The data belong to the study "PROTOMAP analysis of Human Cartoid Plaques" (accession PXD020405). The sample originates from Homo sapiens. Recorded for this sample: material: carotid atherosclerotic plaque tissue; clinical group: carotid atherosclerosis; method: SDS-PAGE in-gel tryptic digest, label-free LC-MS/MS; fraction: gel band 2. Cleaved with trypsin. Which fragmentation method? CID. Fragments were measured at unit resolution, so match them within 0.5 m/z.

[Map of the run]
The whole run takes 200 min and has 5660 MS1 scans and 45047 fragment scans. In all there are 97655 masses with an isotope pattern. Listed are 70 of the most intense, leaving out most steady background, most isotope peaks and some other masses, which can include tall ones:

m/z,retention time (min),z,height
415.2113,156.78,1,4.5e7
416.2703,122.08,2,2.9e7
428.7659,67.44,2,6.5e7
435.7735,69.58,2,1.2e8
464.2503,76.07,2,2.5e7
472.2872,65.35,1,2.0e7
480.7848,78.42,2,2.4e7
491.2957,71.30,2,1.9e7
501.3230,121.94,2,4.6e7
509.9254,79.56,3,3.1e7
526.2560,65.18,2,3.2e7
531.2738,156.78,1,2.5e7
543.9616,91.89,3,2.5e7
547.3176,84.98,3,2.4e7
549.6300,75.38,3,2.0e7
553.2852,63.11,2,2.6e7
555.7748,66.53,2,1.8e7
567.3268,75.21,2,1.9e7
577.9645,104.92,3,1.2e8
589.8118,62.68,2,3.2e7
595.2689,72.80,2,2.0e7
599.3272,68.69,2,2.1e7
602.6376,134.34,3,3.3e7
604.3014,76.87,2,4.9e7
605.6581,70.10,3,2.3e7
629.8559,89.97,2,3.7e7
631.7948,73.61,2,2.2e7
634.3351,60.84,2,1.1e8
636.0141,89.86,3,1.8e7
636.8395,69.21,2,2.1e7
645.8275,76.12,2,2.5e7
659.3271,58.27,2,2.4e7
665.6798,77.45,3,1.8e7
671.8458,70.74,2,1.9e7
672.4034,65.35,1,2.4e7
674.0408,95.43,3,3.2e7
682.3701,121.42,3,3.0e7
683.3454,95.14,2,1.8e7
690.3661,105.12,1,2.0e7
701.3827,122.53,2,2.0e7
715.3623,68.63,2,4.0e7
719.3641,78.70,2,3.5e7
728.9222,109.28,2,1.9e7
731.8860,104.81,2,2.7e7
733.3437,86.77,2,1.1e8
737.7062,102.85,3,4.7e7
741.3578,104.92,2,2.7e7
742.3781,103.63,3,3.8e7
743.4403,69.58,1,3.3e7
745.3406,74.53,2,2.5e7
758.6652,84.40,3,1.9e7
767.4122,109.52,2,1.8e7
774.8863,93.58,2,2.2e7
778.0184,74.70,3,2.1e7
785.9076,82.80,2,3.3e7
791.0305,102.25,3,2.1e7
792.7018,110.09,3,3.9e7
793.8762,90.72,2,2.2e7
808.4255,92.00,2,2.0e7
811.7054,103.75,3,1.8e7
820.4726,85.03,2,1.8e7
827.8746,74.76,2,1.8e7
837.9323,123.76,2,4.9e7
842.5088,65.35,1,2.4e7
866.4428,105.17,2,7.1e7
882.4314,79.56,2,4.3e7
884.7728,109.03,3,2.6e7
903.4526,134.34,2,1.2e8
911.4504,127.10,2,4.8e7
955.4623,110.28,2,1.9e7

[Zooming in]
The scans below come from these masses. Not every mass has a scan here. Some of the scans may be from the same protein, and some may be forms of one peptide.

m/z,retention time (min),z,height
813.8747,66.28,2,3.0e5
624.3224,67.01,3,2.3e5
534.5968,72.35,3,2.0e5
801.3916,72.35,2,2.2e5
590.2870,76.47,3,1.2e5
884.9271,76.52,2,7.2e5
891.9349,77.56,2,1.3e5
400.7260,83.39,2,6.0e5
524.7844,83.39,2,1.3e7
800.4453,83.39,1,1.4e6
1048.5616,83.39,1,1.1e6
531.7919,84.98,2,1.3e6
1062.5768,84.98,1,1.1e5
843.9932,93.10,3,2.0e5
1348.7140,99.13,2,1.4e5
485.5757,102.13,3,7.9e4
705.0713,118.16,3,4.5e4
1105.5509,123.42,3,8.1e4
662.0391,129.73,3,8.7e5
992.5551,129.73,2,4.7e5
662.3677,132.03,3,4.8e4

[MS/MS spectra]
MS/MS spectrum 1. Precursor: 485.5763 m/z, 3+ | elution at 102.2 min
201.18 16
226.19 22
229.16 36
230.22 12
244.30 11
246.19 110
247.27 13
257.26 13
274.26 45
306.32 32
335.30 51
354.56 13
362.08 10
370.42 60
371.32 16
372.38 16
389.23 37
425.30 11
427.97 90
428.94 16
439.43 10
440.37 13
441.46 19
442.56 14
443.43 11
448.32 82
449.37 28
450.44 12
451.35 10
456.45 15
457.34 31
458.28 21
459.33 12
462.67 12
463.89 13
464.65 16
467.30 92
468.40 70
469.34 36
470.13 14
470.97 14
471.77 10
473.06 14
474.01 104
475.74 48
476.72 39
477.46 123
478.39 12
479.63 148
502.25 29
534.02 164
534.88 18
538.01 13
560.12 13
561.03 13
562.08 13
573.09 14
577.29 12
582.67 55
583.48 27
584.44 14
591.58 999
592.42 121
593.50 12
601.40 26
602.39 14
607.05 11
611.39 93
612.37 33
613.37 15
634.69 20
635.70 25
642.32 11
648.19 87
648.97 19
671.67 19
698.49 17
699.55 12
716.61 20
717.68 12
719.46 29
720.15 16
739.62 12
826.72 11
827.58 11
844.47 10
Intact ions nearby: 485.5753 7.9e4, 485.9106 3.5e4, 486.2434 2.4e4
Best candidate: C(+57.02)LDLVDKYLC(+57.02)R (prob. 0.99)
Peaks accounted for: {"y9++": 591.58, "y8++": 534.02, "p-H2O+++": 479.63, "y7++": 477.46, "a2": 246.19, "y4": 611.39, "y6++": 427.97, "y10++": 648.19, "y3": 448.32, "y5++": 370.42, "y2": 335.30, "b2": 274.26, "b3": 389.23, "y4 iso1": 612.37, "y4++": 306.32, "b4": 502.25, "y3 iso1": 449.37, "b5": 601.40}

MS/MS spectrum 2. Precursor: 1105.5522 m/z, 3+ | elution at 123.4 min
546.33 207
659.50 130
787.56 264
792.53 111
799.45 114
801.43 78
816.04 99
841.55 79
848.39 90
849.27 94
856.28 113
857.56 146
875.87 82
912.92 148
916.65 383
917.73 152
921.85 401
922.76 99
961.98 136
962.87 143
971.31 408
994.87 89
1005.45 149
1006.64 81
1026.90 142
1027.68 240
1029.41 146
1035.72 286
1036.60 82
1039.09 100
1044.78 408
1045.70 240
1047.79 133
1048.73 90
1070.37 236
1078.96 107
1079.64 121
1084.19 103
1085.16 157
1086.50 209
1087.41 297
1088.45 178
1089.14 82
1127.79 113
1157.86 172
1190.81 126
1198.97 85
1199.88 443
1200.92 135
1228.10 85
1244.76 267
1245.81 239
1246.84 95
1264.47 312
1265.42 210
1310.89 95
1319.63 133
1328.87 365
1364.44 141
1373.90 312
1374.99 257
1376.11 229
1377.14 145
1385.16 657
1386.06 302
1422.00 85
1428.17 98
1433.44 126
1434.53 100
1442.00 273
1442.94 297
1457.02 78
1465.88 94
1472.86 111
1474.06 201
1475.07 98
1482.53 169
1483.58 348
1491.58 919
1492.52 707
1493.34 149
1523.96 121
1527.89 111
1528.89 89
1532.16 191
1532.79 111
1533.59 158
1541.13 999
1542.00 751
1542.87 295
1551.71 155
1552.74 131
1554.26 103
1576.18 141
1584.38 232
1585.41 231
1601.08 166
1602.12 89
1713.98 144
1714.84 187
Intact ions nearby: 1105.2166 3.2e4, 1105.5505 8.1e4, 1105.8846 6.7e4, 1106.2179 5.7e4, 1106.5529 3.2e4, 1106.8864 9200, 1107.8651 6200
Best candidate: LVSSSNAMEN(+0.98)ASHQASVQVESLQEQLNVVSK (prob. 0.55); alternatively LVSSSNAMENASHQASVQ(+0.98)VESLQEQLNVVSK (prob. 0.15); alternatively LVSSSNAMENASHQ(+0.98)ASVQVESLQEQLNVVSK (prob. 0.05); alternatively LVSSSN(+0.98)AMENASHQASVQVESLQEQLNVVSK (prob. 0.05)
The fragments leave the site open.
Fragments explained for the leading candidate: {"b29++": 1541.13, "b28++": 1491.58, "b26++": 1385.16, "y9": 1044.78, "b18++": 921.85, "y8": 916.65, "y24++ or b25++": 1328.87, "b24++": 1264.47, "y12": 1373.90, "y11": 1244.76, "y7": 787.56, "y12 iso1": 1374.99, "y9 iso1": 1045.70, "y11 iso1": 1245.81, "y5": 546.33, "b17": 1714.84, "y10": 1157.86, "y8 iso1": 917.73, "y25++": 1364.44, "y6 or b7": 659.50, "b27-H2O++": 1433.44, "b21++": 1079.64, "y13": 1472.86, "y22++": 1198.97, "y15-H2O++": 841.55, "y14++": 801.43}

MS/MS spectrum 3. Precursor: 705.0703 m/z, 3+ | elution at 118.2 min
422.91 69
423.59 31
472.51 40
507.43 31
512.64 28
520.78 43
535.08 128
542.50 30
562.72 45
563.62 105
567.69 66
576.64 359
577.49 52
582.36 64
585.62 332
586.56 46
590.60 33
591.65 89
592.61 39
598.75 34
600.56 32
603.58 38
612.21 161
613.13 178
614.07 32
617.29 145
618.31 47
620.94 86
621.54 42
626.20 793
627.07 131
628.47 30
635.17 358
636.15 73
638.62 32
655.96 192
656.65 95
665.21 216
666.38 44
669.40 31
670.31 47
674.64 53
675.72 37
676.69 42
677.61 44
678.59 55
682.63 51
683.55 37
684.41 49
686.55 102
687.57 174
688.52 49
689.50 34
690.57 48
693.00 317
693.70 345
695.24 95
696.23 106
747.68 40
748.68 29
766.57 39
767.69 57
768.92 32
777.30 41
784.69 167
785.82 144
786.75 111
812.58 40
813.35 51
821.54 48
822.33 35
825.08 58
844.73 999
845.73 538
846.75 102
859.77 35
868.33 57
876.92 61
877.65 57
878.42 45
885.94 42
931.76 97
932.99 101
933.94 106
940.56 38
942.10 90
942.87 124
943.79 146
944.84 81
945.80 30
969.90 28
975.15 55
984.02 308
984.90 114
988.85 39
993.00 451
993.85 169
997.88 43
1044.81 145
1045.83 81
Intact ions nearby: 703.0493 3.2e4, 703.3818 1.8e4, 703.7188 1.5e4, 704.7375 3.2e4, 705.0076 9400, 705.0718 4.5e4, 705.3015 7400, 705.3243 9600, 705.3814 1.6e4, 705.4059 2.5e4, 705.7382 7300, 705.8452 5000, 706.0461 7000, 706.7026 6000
Best candidate: KTLQALEFHTVPFQLLAR selected as M+1 (prob. 0.90)
Peaks accounted for: {"y7": 844.73, "b11-H2O++": 626.20, "y7 iso1": 845.73, "y17++": 993.00, "b10-H2O++": 576.64, "b11++": 635.17, "b10++": 585.62, "y11++": 665.21, "b7": 784.69, "y8": 943.79, "y9": 1044.81, "b9++": 535.08, "b8": 931.76, "y16++": 942.10, "y10++": 591.65, "y8 iso1": 944.84, "y9 iso1": 1045.83, "y6": 747.68, "y5": 600.56, "b5": 542.50}

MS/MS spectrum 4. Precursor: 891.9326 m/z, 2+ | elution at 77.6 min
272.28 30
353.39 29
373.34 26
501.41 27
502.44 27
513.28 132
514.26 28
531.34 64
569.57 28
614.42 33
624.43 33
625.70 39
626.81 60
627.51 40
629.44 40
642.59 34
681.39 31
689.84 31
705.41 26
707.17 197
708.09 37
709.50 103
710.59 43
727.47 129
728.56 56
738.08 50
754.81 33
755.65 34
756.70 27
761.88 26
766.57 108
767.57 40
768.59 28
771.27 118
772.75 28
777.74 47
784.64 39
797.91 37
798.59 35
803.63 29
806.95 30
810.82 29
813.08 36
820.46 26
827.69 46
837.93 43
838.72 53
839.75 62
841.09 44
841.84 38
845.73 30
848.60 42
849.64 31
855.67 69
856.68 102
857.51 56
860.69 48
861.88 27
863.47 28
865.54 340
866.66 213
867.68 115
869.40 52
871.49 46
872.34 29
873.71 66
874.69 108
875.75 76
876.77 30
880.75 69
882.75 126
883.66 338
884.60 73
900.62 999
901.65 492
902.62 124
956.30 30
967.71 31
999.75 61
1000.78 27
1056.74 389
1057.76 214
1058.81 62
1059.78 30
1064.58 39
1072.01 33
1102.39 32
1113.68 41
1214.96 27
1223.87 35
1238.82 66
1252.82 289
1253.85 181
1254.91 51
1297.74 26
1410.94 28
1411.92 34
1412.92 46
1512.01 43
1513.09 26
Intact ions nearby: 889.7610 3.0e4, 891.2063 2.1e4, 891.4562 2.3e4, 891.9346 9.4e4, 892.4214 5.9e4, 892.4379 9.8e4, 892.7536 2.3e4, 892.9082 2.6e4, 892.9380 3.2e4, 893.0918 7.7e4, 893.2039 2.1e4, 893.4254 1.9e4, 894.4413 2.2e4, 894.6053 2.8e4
Best candidate: ELQC(+57.02)PVGVPC(+71.04)QQTPR (prob. 0.90)
Peaks accounted for: {"y7": 900.62, "y7 iso1": 901.65, "y9": 1056.74, "b8-H2O": 865.54, "y11": 1252.82, "y9 iso1": 1057.76, "b8-H2O iso1": 866.66, "y12++": 707.17, "y11 iso1": 1253.85, "b4-H2O": 513.28, "b6": 727.47, "y13++": 771.27, "b7-H2O": 766.57, "b6-H2O": 709.50, "b4": 531.34, "y8": 999.75, "b6 iso1": 728.56, "y12": 1412.92, "y5": 629.44, "b7": 784.64, "y2": 272.28, "b3-H2O": 353.39, "y6": 803.63, "b12": 1410.94, "y8 iso1": 1000.78, "y4": 501.41, "y3": 373.34}

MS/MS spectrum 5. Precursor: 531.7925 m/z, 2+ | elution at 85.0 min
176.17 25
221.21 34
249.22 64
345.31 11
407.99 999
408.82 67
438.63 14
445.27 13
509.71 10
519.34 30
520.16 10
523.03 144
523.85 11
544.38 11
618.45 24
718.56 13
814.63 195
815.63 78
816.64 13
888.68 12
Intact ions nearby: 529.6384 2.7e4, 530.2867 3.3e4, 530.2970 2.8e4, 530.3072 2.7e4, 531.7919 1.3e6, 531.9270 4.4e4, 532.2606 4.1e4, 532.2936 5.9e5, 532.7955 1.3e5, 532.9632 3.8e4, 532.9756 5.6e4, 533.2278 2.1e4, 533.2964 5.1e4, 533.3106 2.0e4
Best candidate: FTPVVC(+71.04)GLR (prob. 0.90)
Peaks accounted for: {"y7++": 407.99, "y7": 814.63, "p-H2O++": 523.03, "y7 iso1": 815.63, "b2": 249.22, "a2": 221.21, "y4": 519.34, "y5": 618.45, "b5": 544.38, "y3": 345.31, "y4 iso1": 520.16}

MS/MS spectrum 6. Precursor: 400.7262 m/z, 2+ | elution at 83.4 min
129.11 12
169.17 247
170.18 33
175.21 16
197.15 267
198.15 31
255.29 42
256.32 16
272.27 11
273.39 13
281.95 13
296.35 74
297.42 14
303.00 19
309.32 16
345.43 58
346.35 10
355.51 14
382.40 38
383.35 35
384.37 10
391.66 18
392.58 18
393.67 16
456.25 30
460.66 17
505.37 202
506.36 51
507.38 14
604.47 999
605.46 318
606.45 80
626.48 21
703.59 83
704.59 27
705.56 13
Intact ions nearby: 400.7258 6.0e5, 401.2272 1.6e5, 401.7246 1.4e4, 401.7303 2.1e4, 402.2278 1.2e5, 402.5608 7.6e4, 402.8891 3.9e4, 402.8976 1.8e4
Best candidate: PVVC(+57.02)GLR (prob. 0.98)
Peaks accounted for: {"y5": 604.47, "y5 iso1": 605.46, "b2": 197.15, "a2": 169.17, "y4": 505.37, "y6": 703.59, "b3": 296.35, "y3": 345.43, "y4 iso1": 506.36, "b4": 456.25, "y6 iso1": 704.59, "b6": 626.48}

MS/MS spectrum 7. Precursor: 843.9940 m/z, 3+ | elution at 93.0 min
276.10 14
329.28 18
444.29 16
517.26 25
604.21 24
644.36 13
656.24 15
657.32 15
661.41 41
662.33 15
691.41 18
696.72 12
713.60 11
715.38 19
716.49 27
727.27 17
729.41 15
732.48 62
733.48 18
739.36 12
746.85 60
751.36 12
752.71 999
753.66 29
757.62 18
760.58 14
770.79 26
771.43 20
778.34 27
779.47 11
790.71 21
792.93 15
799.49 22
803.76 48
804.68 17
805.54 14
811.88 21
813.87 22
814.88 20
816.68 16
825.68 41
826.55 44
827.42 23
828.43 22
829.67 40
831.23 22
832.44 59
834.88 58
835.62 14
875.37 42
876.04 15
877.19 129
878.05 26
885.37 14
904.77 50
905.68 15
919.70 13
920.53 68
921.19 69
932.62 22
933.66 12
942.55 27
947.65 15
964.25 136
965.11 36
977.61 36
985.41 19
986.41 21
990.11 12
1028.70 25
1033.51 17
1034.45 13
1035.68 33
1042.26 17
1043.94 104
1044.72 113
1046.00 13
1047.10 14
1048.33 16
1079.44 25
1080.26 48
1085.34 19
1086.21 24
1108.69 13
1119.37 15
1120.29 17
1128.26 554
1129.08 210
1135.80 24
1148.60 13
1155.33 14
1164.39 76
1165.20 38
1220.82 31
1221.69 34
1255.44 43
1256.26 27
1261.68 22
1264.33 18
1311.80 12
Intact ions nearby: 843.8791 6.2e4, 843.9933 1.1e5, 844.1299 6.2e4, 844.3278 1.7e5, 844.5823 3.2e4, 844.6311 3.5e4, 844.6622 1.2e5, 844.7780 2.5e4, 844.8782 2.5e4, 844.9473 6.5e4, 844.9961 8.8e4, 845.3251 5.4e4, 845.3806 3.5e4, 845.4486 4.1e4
Best candidate: C(+57.02)DPAC(+57.02)SSPAC(+57.02)LYDNFDC(+57.02)HAGGR (prob. 0.99)
Peaks accounted for: {"y20+++": 752.71, "y20++": 1128.26, "y17++": 964.25, "y15++": 877.19, "y18++": 1043.94, "y16++": 920.53, "b8": 875.37, "b7": 778.34, "y19++": 1079.44, "b5": 604.21, "b7 iso1": 779.47}

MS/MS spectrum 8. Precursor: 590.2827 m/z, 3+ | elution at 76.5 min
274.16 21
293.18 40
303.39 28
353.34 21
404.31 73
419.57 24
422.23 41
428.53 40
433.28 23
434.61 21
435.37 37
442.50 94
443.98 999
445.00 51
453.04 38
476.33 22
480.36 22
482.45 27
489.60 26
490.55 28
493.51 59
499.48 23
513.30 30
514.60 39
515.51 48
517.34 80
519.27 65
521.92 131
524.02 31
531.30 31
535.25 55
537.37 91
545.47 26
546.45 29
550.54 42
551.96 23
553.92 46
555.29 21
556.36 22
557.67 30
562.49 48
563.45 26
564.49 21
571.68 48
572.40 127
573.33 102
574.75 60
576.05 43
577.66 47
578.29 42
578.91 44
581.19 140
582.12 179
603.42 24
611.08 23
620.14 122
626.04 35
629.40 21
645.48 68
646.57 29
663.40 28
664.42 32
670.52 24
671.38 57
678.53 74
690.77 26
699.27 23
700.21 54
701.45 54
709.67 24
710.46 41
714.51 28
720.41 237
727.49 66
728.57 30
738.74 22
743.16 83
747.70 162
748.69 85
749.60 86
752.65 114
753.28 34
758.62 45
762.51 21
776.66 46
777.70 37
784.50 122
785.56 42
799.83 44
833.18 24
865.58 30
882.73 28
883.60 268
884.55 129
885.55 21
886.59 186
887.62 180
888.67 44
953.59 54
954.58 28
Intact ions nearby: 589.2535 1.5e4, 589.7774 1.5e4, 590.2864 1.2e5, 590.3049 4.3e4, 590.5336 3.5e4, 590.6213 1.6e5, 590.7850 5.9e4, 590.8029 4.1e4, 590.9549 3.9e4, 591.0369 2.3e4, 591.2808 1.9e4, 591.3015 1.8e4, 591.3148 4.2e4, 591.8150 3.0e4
Compared with scan 4, this peptide measures about 14.02 Da lighter. The peaks in common include scan 4's b4, b6, b7 and y5. Shifted by that mass: scan 4's y7 to 886.59.
Best candidate: ELQC(+57.02)PVGVPC(+57.02)QQTPR (prob. 0.85)
Peaks accounted for: {"y7++": 443.98, "b8": 883.60, "y7": 886.59, "y9++": 521.92, "b8 iso1": 884.55, "b7": 784.50, "y11++": 620.14, "b8++": 442.50, "b13++": 749.60, "b6": 727.49, "b7 iso1": 785.56, "b4": 531.30, "b6 iso1": 728.57, "y5": 629.40}

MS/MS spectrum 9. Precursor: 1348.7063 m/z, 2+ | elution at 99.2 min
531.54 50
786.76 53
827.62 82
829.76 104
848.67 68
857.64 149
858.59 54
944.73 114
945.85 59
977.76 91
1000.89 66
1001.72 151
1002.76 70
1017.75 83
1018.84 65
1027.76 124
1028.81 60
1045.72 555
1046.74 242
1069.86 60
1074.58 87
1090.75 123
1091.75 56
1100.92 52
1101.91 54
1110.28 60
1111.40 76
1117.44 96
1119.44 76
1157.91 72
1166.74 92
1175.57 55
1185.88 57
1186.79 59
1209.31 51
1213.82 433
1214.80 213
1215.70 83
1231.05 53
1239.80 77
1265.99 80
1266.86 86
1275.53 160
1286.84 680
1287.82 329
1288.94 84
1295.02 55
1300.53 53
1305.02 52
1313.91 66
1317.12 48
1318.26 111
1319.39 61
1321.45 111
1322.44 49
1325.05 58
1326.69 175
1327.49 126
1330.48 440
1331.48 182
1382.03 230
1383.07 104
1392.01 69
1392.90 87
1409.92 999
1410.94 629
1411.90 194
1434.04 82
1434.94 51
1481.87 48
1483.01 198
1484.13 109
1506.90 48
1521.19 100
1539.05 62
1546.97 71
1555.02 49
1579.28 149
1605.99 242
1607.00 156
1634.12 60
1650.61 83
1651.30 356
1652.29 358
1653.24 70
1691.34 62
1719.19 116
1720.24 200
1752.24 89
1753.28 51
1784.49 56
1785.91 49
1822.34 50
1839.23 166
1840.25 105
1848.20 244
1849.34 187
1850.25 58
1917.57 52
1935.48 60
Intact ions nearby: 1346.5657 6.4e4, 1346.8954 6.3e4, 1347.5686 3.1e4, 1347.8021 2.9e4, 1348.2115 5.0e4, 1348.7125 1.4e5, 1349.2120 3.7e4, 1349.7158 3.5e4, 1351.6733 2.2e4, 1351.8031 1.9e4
Best candidate: RPSTSQTVSTPAPVPVIESTEAIEAK selected as M+1 (prob. 0.70)
Peaks accounted for: {"b14": 1409.92, "y12": 1286.84, "b14 iso1": 1410.94, "b10": 1045.72, "b12": 1213.82, "y16 iso1": 1652.29, "y16": 1651.30, "y12 iso1": 1287.82, "b18": 1848.20, "b10 iso1": 1046.74, "b16": 1605.99, "b12 iso1": 1214.80, "y14": 1483.01, "b18 iso1": 1849.34, "y18": 1839.23, "b25++": 1275.53, "b16 iso1": 1607.00, "b8": 857.64, "b10-H2O": 1027.76, "y10": 1090.75, "b17": 1719.19, "b9": 944.73, "y14 iso1": 1484.13, "y18 iso1": 1840.25, "y9": 977.76, "y17": 1752.24, "b14-NH3": 1392.90, "a10": 1017.75, "b14-H2O": 1392.01, "y8": 848.67, "y16-NH3": 1634.12, "b9 iso1": 945.85, "a12": 1185.88, "y10 iso1": 1091.75, "b8 iso1": 858.59, "y17 iso1": 1753.28, "y5": 531.54, "b15": 1506.90}

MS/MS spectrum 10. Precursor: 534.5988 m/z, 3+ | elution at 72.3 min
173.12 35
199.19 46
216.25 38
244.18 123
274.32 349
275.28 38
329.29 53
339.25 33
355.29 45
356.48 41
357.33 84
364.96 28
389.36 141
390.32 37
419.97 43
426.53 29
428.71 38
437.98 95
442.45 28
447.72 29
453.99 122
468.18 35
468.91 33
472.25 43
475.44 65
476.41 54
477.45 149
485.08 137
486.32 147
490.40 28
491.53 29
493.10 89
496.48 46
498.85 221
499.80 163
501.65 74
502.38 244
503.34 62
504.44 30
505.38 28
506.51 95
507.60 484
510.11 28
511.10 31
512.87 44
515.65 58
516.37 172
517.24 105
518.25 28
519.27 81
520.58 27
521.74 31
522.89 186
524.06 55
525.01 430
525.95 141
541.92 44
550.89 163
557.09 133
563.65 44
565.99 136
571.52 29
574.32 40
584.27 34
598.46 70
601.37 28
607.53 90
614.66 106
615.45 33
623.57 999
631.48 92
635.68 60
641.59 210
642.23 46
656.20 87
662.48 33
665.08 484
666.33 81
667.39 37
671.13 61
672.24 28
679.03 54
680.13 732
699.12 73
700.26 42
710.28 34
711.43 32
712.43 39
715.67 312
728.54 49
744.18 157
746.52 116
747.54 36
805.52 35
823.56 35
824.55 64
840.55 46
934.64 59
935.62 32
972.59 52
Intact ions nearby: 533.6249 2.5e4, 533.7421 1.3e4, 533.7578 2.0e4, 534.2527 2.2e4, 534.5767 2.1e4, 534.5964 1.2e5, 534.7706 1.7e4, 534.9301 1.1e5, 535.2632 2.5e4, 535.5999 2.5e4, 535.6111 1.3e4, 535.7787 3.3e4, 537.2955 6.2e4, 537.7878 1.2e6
Best candidate: N(+0.98)GALDQQKDELDVR (prob. 0.99)
Peaks accounted for: {"y10++": 623.57, "y11++": 680.13, "b12++": 665.08, "y2": 274.32, "y12++": 715.67, "y4": 502.38, "b10++": 550.89, "y13++": 744.18, "b9-H2O++ or y12+++": 477.45, "b9++": 486.32, "y3": 389.36, "y9++": 565.99, "y9-H2O++": 557.09, "b3": 244.18, "y11+++": 453.99, "y6": 746.52, "y7++": 437.98, "y5": 631.48, "b11++": 607.53, "y8-H2O++": 493.10, "b4": 357.33, "y4 iso1": 503.34, "b5": 472.25, "a3": 216.25, "y3 iso1": 390.32, "y6 iso1": 747.54, "b2": 173.12, "b4-H2O": 339.25}

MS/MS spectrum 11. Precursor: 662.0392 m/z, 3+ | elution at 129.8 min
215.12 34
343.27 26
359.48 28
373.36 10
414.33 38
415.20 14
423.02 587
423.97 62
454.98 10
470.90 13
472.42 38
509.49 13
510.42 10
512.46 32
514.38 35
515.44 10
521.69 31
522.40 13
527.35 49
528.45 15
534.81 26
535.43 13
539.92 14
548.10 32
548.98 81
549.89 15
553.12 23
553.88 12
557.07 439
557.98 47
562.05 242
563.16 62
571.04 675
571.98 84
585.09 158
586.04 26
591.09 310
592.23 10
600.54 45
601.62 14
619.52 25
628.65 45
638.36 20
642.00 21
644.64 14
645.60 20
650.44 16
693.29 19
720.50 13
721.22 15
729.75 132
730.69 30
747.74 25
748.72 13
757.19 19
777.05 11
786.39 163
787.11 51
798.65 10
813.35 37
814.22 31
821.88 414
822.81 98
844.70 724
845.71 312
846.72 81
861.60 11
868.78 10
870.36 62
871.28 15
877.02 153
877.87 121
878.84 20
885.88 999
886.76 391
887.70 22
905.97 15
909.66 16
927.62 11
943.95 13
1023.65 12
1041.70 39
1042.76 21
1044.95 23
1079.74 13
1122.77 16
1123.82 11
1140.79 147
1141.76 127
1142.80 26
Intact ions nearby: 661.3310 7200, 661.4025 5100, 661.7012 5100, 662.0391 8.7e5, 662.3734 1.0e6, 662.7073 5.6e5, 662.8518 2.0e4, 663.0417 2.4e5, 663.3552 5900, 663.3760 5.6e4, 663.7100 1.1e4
Best candidate: TLQALEFHTVPFQLLAR (prob. 0.99)
Peaks accounted for: {"y15++": 885.88, "y7": 844.70, "b10++": 571.04, "y7++": 423.02, "y14++": 821.88, "y7 iso1": 845.71, "y15+++ or y10++": 591.09, "b10-H2O++": 562.05, "b7-NH3 or y13++": 786.39, "y15-H2O+++ or y15-NH3+++": 585.09, "b10": 1140.79, "y12++": 729.75, "b10 iso1": 1141.76, "b5": 527.35, "y5": 600.54, "b9": 1041.70, "b4": 414.33, "b2": 215.12, "b3": 343.27, "b11++": 619.52, "b9 iso1": 1042.76, "b6-H2O": 638.36, "b5 iso1": 528.45, "y5 iso1": 601.62, "b4 iso1": 415.20}

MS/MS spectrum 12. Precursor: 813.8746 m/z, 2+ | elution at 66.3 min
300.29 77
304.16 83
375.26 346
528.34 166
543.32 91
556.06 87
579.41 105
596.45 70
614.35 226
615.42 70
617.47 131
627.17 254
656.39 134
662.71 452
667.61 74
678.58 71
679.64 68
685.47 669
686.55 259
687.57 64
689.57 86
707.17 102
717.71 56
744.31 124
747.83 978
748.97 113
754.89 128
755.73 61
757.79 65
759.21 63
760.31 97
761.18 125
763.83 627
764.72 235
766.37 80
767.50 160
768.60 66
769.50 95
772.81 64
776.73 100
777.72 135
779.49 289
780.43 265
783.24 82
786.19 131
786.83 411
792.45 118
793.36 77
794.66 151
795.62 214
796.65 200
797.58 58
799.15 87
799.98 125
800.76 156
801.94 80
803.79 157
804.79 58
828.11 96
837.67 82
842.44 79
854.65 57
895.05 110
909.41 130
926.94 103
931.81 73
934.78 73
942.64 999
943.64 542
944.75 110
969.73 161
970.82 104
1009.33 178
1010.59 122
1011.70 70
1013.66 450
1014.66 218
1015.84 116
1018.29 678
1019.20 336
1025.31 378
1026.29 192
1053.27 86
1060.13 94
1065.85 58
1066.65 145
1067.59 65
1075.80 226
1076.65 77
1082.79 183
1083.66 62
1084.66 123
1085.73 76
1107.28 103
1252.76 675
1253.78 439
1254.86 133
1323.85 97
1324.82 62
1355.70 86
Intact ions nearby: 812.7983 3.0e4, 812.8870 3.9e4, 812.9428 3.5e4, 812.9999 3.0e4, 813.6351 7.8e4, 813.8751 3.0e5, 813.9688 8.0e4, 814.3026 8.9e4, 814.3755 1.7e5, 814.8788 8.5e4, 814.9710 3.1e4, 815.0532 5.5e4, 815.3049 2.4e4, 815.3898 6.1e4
Best candidate: C(+71.04)EAPAAAPEVSEEPR (prob. 0.50)
Peaks accounted for: {"y8": 942.64, "y12": 1252.76, "b7": 685.47, "y8 iso1": 943.64, "y13++": 662.71, "y9": 1013.66, "y12 iso1": 1253.78, "b3": 375.26, "b7 iso1": 686.55, "y12++": 627.17, "b6": 614.35, "y9 iso1": 1014.66, "y10-H2O": 1066.65, "y5": 617.47, "y10": 1084.66, "b10": 1010.59, "y13": 1323.85, "b5": 543.32, "b13": 1355.70, "b2": 304.16, "y10 iso1": 1085.73, "b6-H2O": 596.45, "b6 iso1": 615.42, "b10 iso1": 1011.70, "y13 iso1": 1324.82}

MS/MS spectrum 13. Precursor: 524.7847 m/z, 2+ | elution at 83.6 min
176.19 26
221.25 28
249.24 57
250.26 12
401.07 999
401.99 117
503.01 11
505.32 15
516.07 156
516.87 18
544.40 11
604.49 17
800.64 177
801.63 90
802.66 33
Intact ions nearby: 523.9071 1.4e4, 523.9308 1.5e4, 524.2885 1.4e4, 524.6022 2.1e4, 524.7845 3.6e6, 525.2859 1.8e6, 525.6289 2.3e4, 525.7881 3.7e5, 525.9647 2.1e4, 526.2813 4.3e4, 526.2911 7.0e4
Compared with scan 5, the neutral mass is about 14.02 Da lighter. Shared peaks include that scan's b2 and b5. Moved by the same mass, divided by the ion's charge: scan 5's y4 to 505.32, y7 to 800.64, y7++ to 401.07.
Best candidate: FTPVVC(+57.02)GLR (prob. 0.90)
Peaks accounted for: {"y7++": 401.07, "y7": 800.64, "p-H2O++": 516.07, "y7 iso1": 801.63, "b2": 249.24, "a2": 221.25, "y4": 505.32, "b5": 544.40}

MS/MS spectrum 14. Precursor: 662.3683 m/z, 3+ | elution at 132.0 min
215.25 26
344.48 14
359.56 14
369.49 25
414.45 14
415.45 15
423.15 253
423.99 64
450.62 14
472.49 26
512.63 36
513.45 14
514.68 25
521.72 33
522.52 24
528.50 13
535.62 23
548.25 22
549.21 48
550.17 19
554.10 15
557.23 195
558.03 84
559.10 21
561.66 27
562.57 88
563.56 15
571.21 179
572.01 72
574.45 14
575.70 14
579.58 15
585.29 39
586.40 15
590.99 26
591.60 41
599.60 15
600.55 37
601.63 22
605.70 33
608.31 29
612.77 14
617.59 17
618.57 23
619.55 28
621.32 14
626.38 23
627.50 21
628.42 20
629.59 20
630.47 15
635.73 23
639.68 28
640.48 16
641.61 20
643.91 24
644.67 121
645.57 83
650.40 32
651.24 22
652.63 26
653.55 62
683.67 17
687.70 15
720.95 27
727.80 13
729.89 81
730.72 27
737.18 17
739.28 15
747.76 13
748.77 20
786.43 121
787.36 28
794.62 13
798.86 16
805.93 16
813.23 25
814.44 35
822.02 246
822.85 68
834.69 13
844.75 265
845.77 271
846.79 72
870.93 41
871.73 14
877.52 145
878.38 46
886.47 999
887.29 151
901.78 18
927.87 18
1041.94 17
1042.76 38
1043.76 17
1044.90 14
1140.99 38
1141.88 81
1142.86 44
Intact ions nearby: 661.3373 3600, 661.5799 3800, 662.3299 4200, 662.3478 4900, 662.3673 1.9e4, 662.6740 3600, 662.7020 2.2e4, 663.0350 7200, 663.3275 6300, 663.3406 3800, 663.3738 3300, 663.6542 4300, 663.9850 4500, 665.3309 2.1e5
Best candidate: TLQ(+0.98)ALEFHTVPFQLLAR (prob. 0.40); alternatively TLQALEFHTVPFQ(+0.98)LLAR (prob. 0.10)
The fragments leave the site open.
Fragments explained for the leading candidate: {"y15++": 886.47, "y7": 844.75, "y7++": 423.15, "b10++": 571.21, "b7-H2O or y13++": 786.43, "b10-H2O++": 562.57, "y12++": 729.89, "y5": 600.55, "b9++": 521.72, "b2": 215.25}

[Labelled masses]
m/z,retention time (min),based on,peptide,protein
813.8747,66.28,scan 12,C(+71.04)EAPAAAPEVSEEPR (uncertain),"NOTCH3, if the peptide is right"
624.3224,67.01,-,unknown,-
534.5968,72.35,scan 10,N(+0.98)GALDQQKDELDVR,TPR
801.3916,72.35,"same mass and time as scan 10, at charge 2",N(+0.98)GALDQQKDELDVR,TPR
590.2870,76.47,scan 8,ELQC(+57.02)PVGVPC(+57.02)QQTPR,NOTCH3
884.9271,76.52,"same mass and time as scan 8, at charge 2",ELQC(+57.02)PVGVPC(+57.02)QQTPR,NOTCH3
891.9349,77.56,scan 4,ELQC(+57.02)PVGVPC(+71.04)QQTPR,NOTCH3
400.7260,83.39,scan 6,PVVC(+57.02)GLR,LTBP4
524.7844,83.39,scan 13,FTPVVC(+57.02)GLR,LTBP4
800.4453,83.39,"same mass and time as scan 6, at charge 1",PVVC(+57.02)GLR,LTBP4
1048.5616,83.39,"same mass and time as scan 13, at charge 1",FTPVVC(+57.02)GLR,LTBP4
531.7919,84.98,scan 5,FTPVVC(+71.04)GLR,LTBP4
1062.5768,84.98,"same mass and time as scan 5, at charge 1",FTPVVC(+71.04)GLR,LTBP4
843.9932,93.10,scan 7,C(+57.02)DPAC(+57.02)SSPAC(+57.02)LYDNFDC(+57.02)HAGGR,NOTCH3
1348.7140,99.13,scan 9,RPSTSQTVSTPAPVPVIESTEAIEAK selected as M+1 (uncertain),"TPR, if the peptide is right"
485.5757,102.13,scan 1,C(+57.02)LDLVDKYLC(+57.02)R,NOTCH3
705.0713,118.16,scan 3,KTLQALEFHTVPFQLLAR selected as M+1,LGALS3BP
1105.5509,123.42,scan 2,LVSSSNAMEN(+0.98)ASHQASVQVESLQEQLNVVSK (site uncertain),TRIP11
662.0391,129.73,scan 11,TLQALEFHTVPFQLLAR,LGALS3BP
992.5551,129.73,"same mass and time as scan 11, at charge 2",TLQALEFHTVPFQLLAR,LGALS3BP
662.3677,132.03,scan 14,TLQ(+0.98)ALEFHTVPFQLLAR (only a guess),"LGALS3BP, if the peptide is right"

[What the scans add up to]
- Scans 1, 4, 7 and 8: 3 peptides of Neurogenic locus notch homolog protein 3 (NOTCH3, Q9UM47). These scans cover residues 597-607, 1295-1309 and 1442-1463 of its 2321 residues. Scan 12 may belong here too.
- Scans 3 and 11: 2 peptides of Galectin-3-binding protein (LGALS3BP, Q08380). These scans cover residues 376-393 of its 585 residues. Scan 14 may belong here too.
- Scans 5, 6 and 13: 2 peptides of Isoform 2 of Latent-transforming growth factor beta-binding protein 4 (LTBP4, Q8N2S1-2). These scans cover residues 36-44 of its 1557 residues.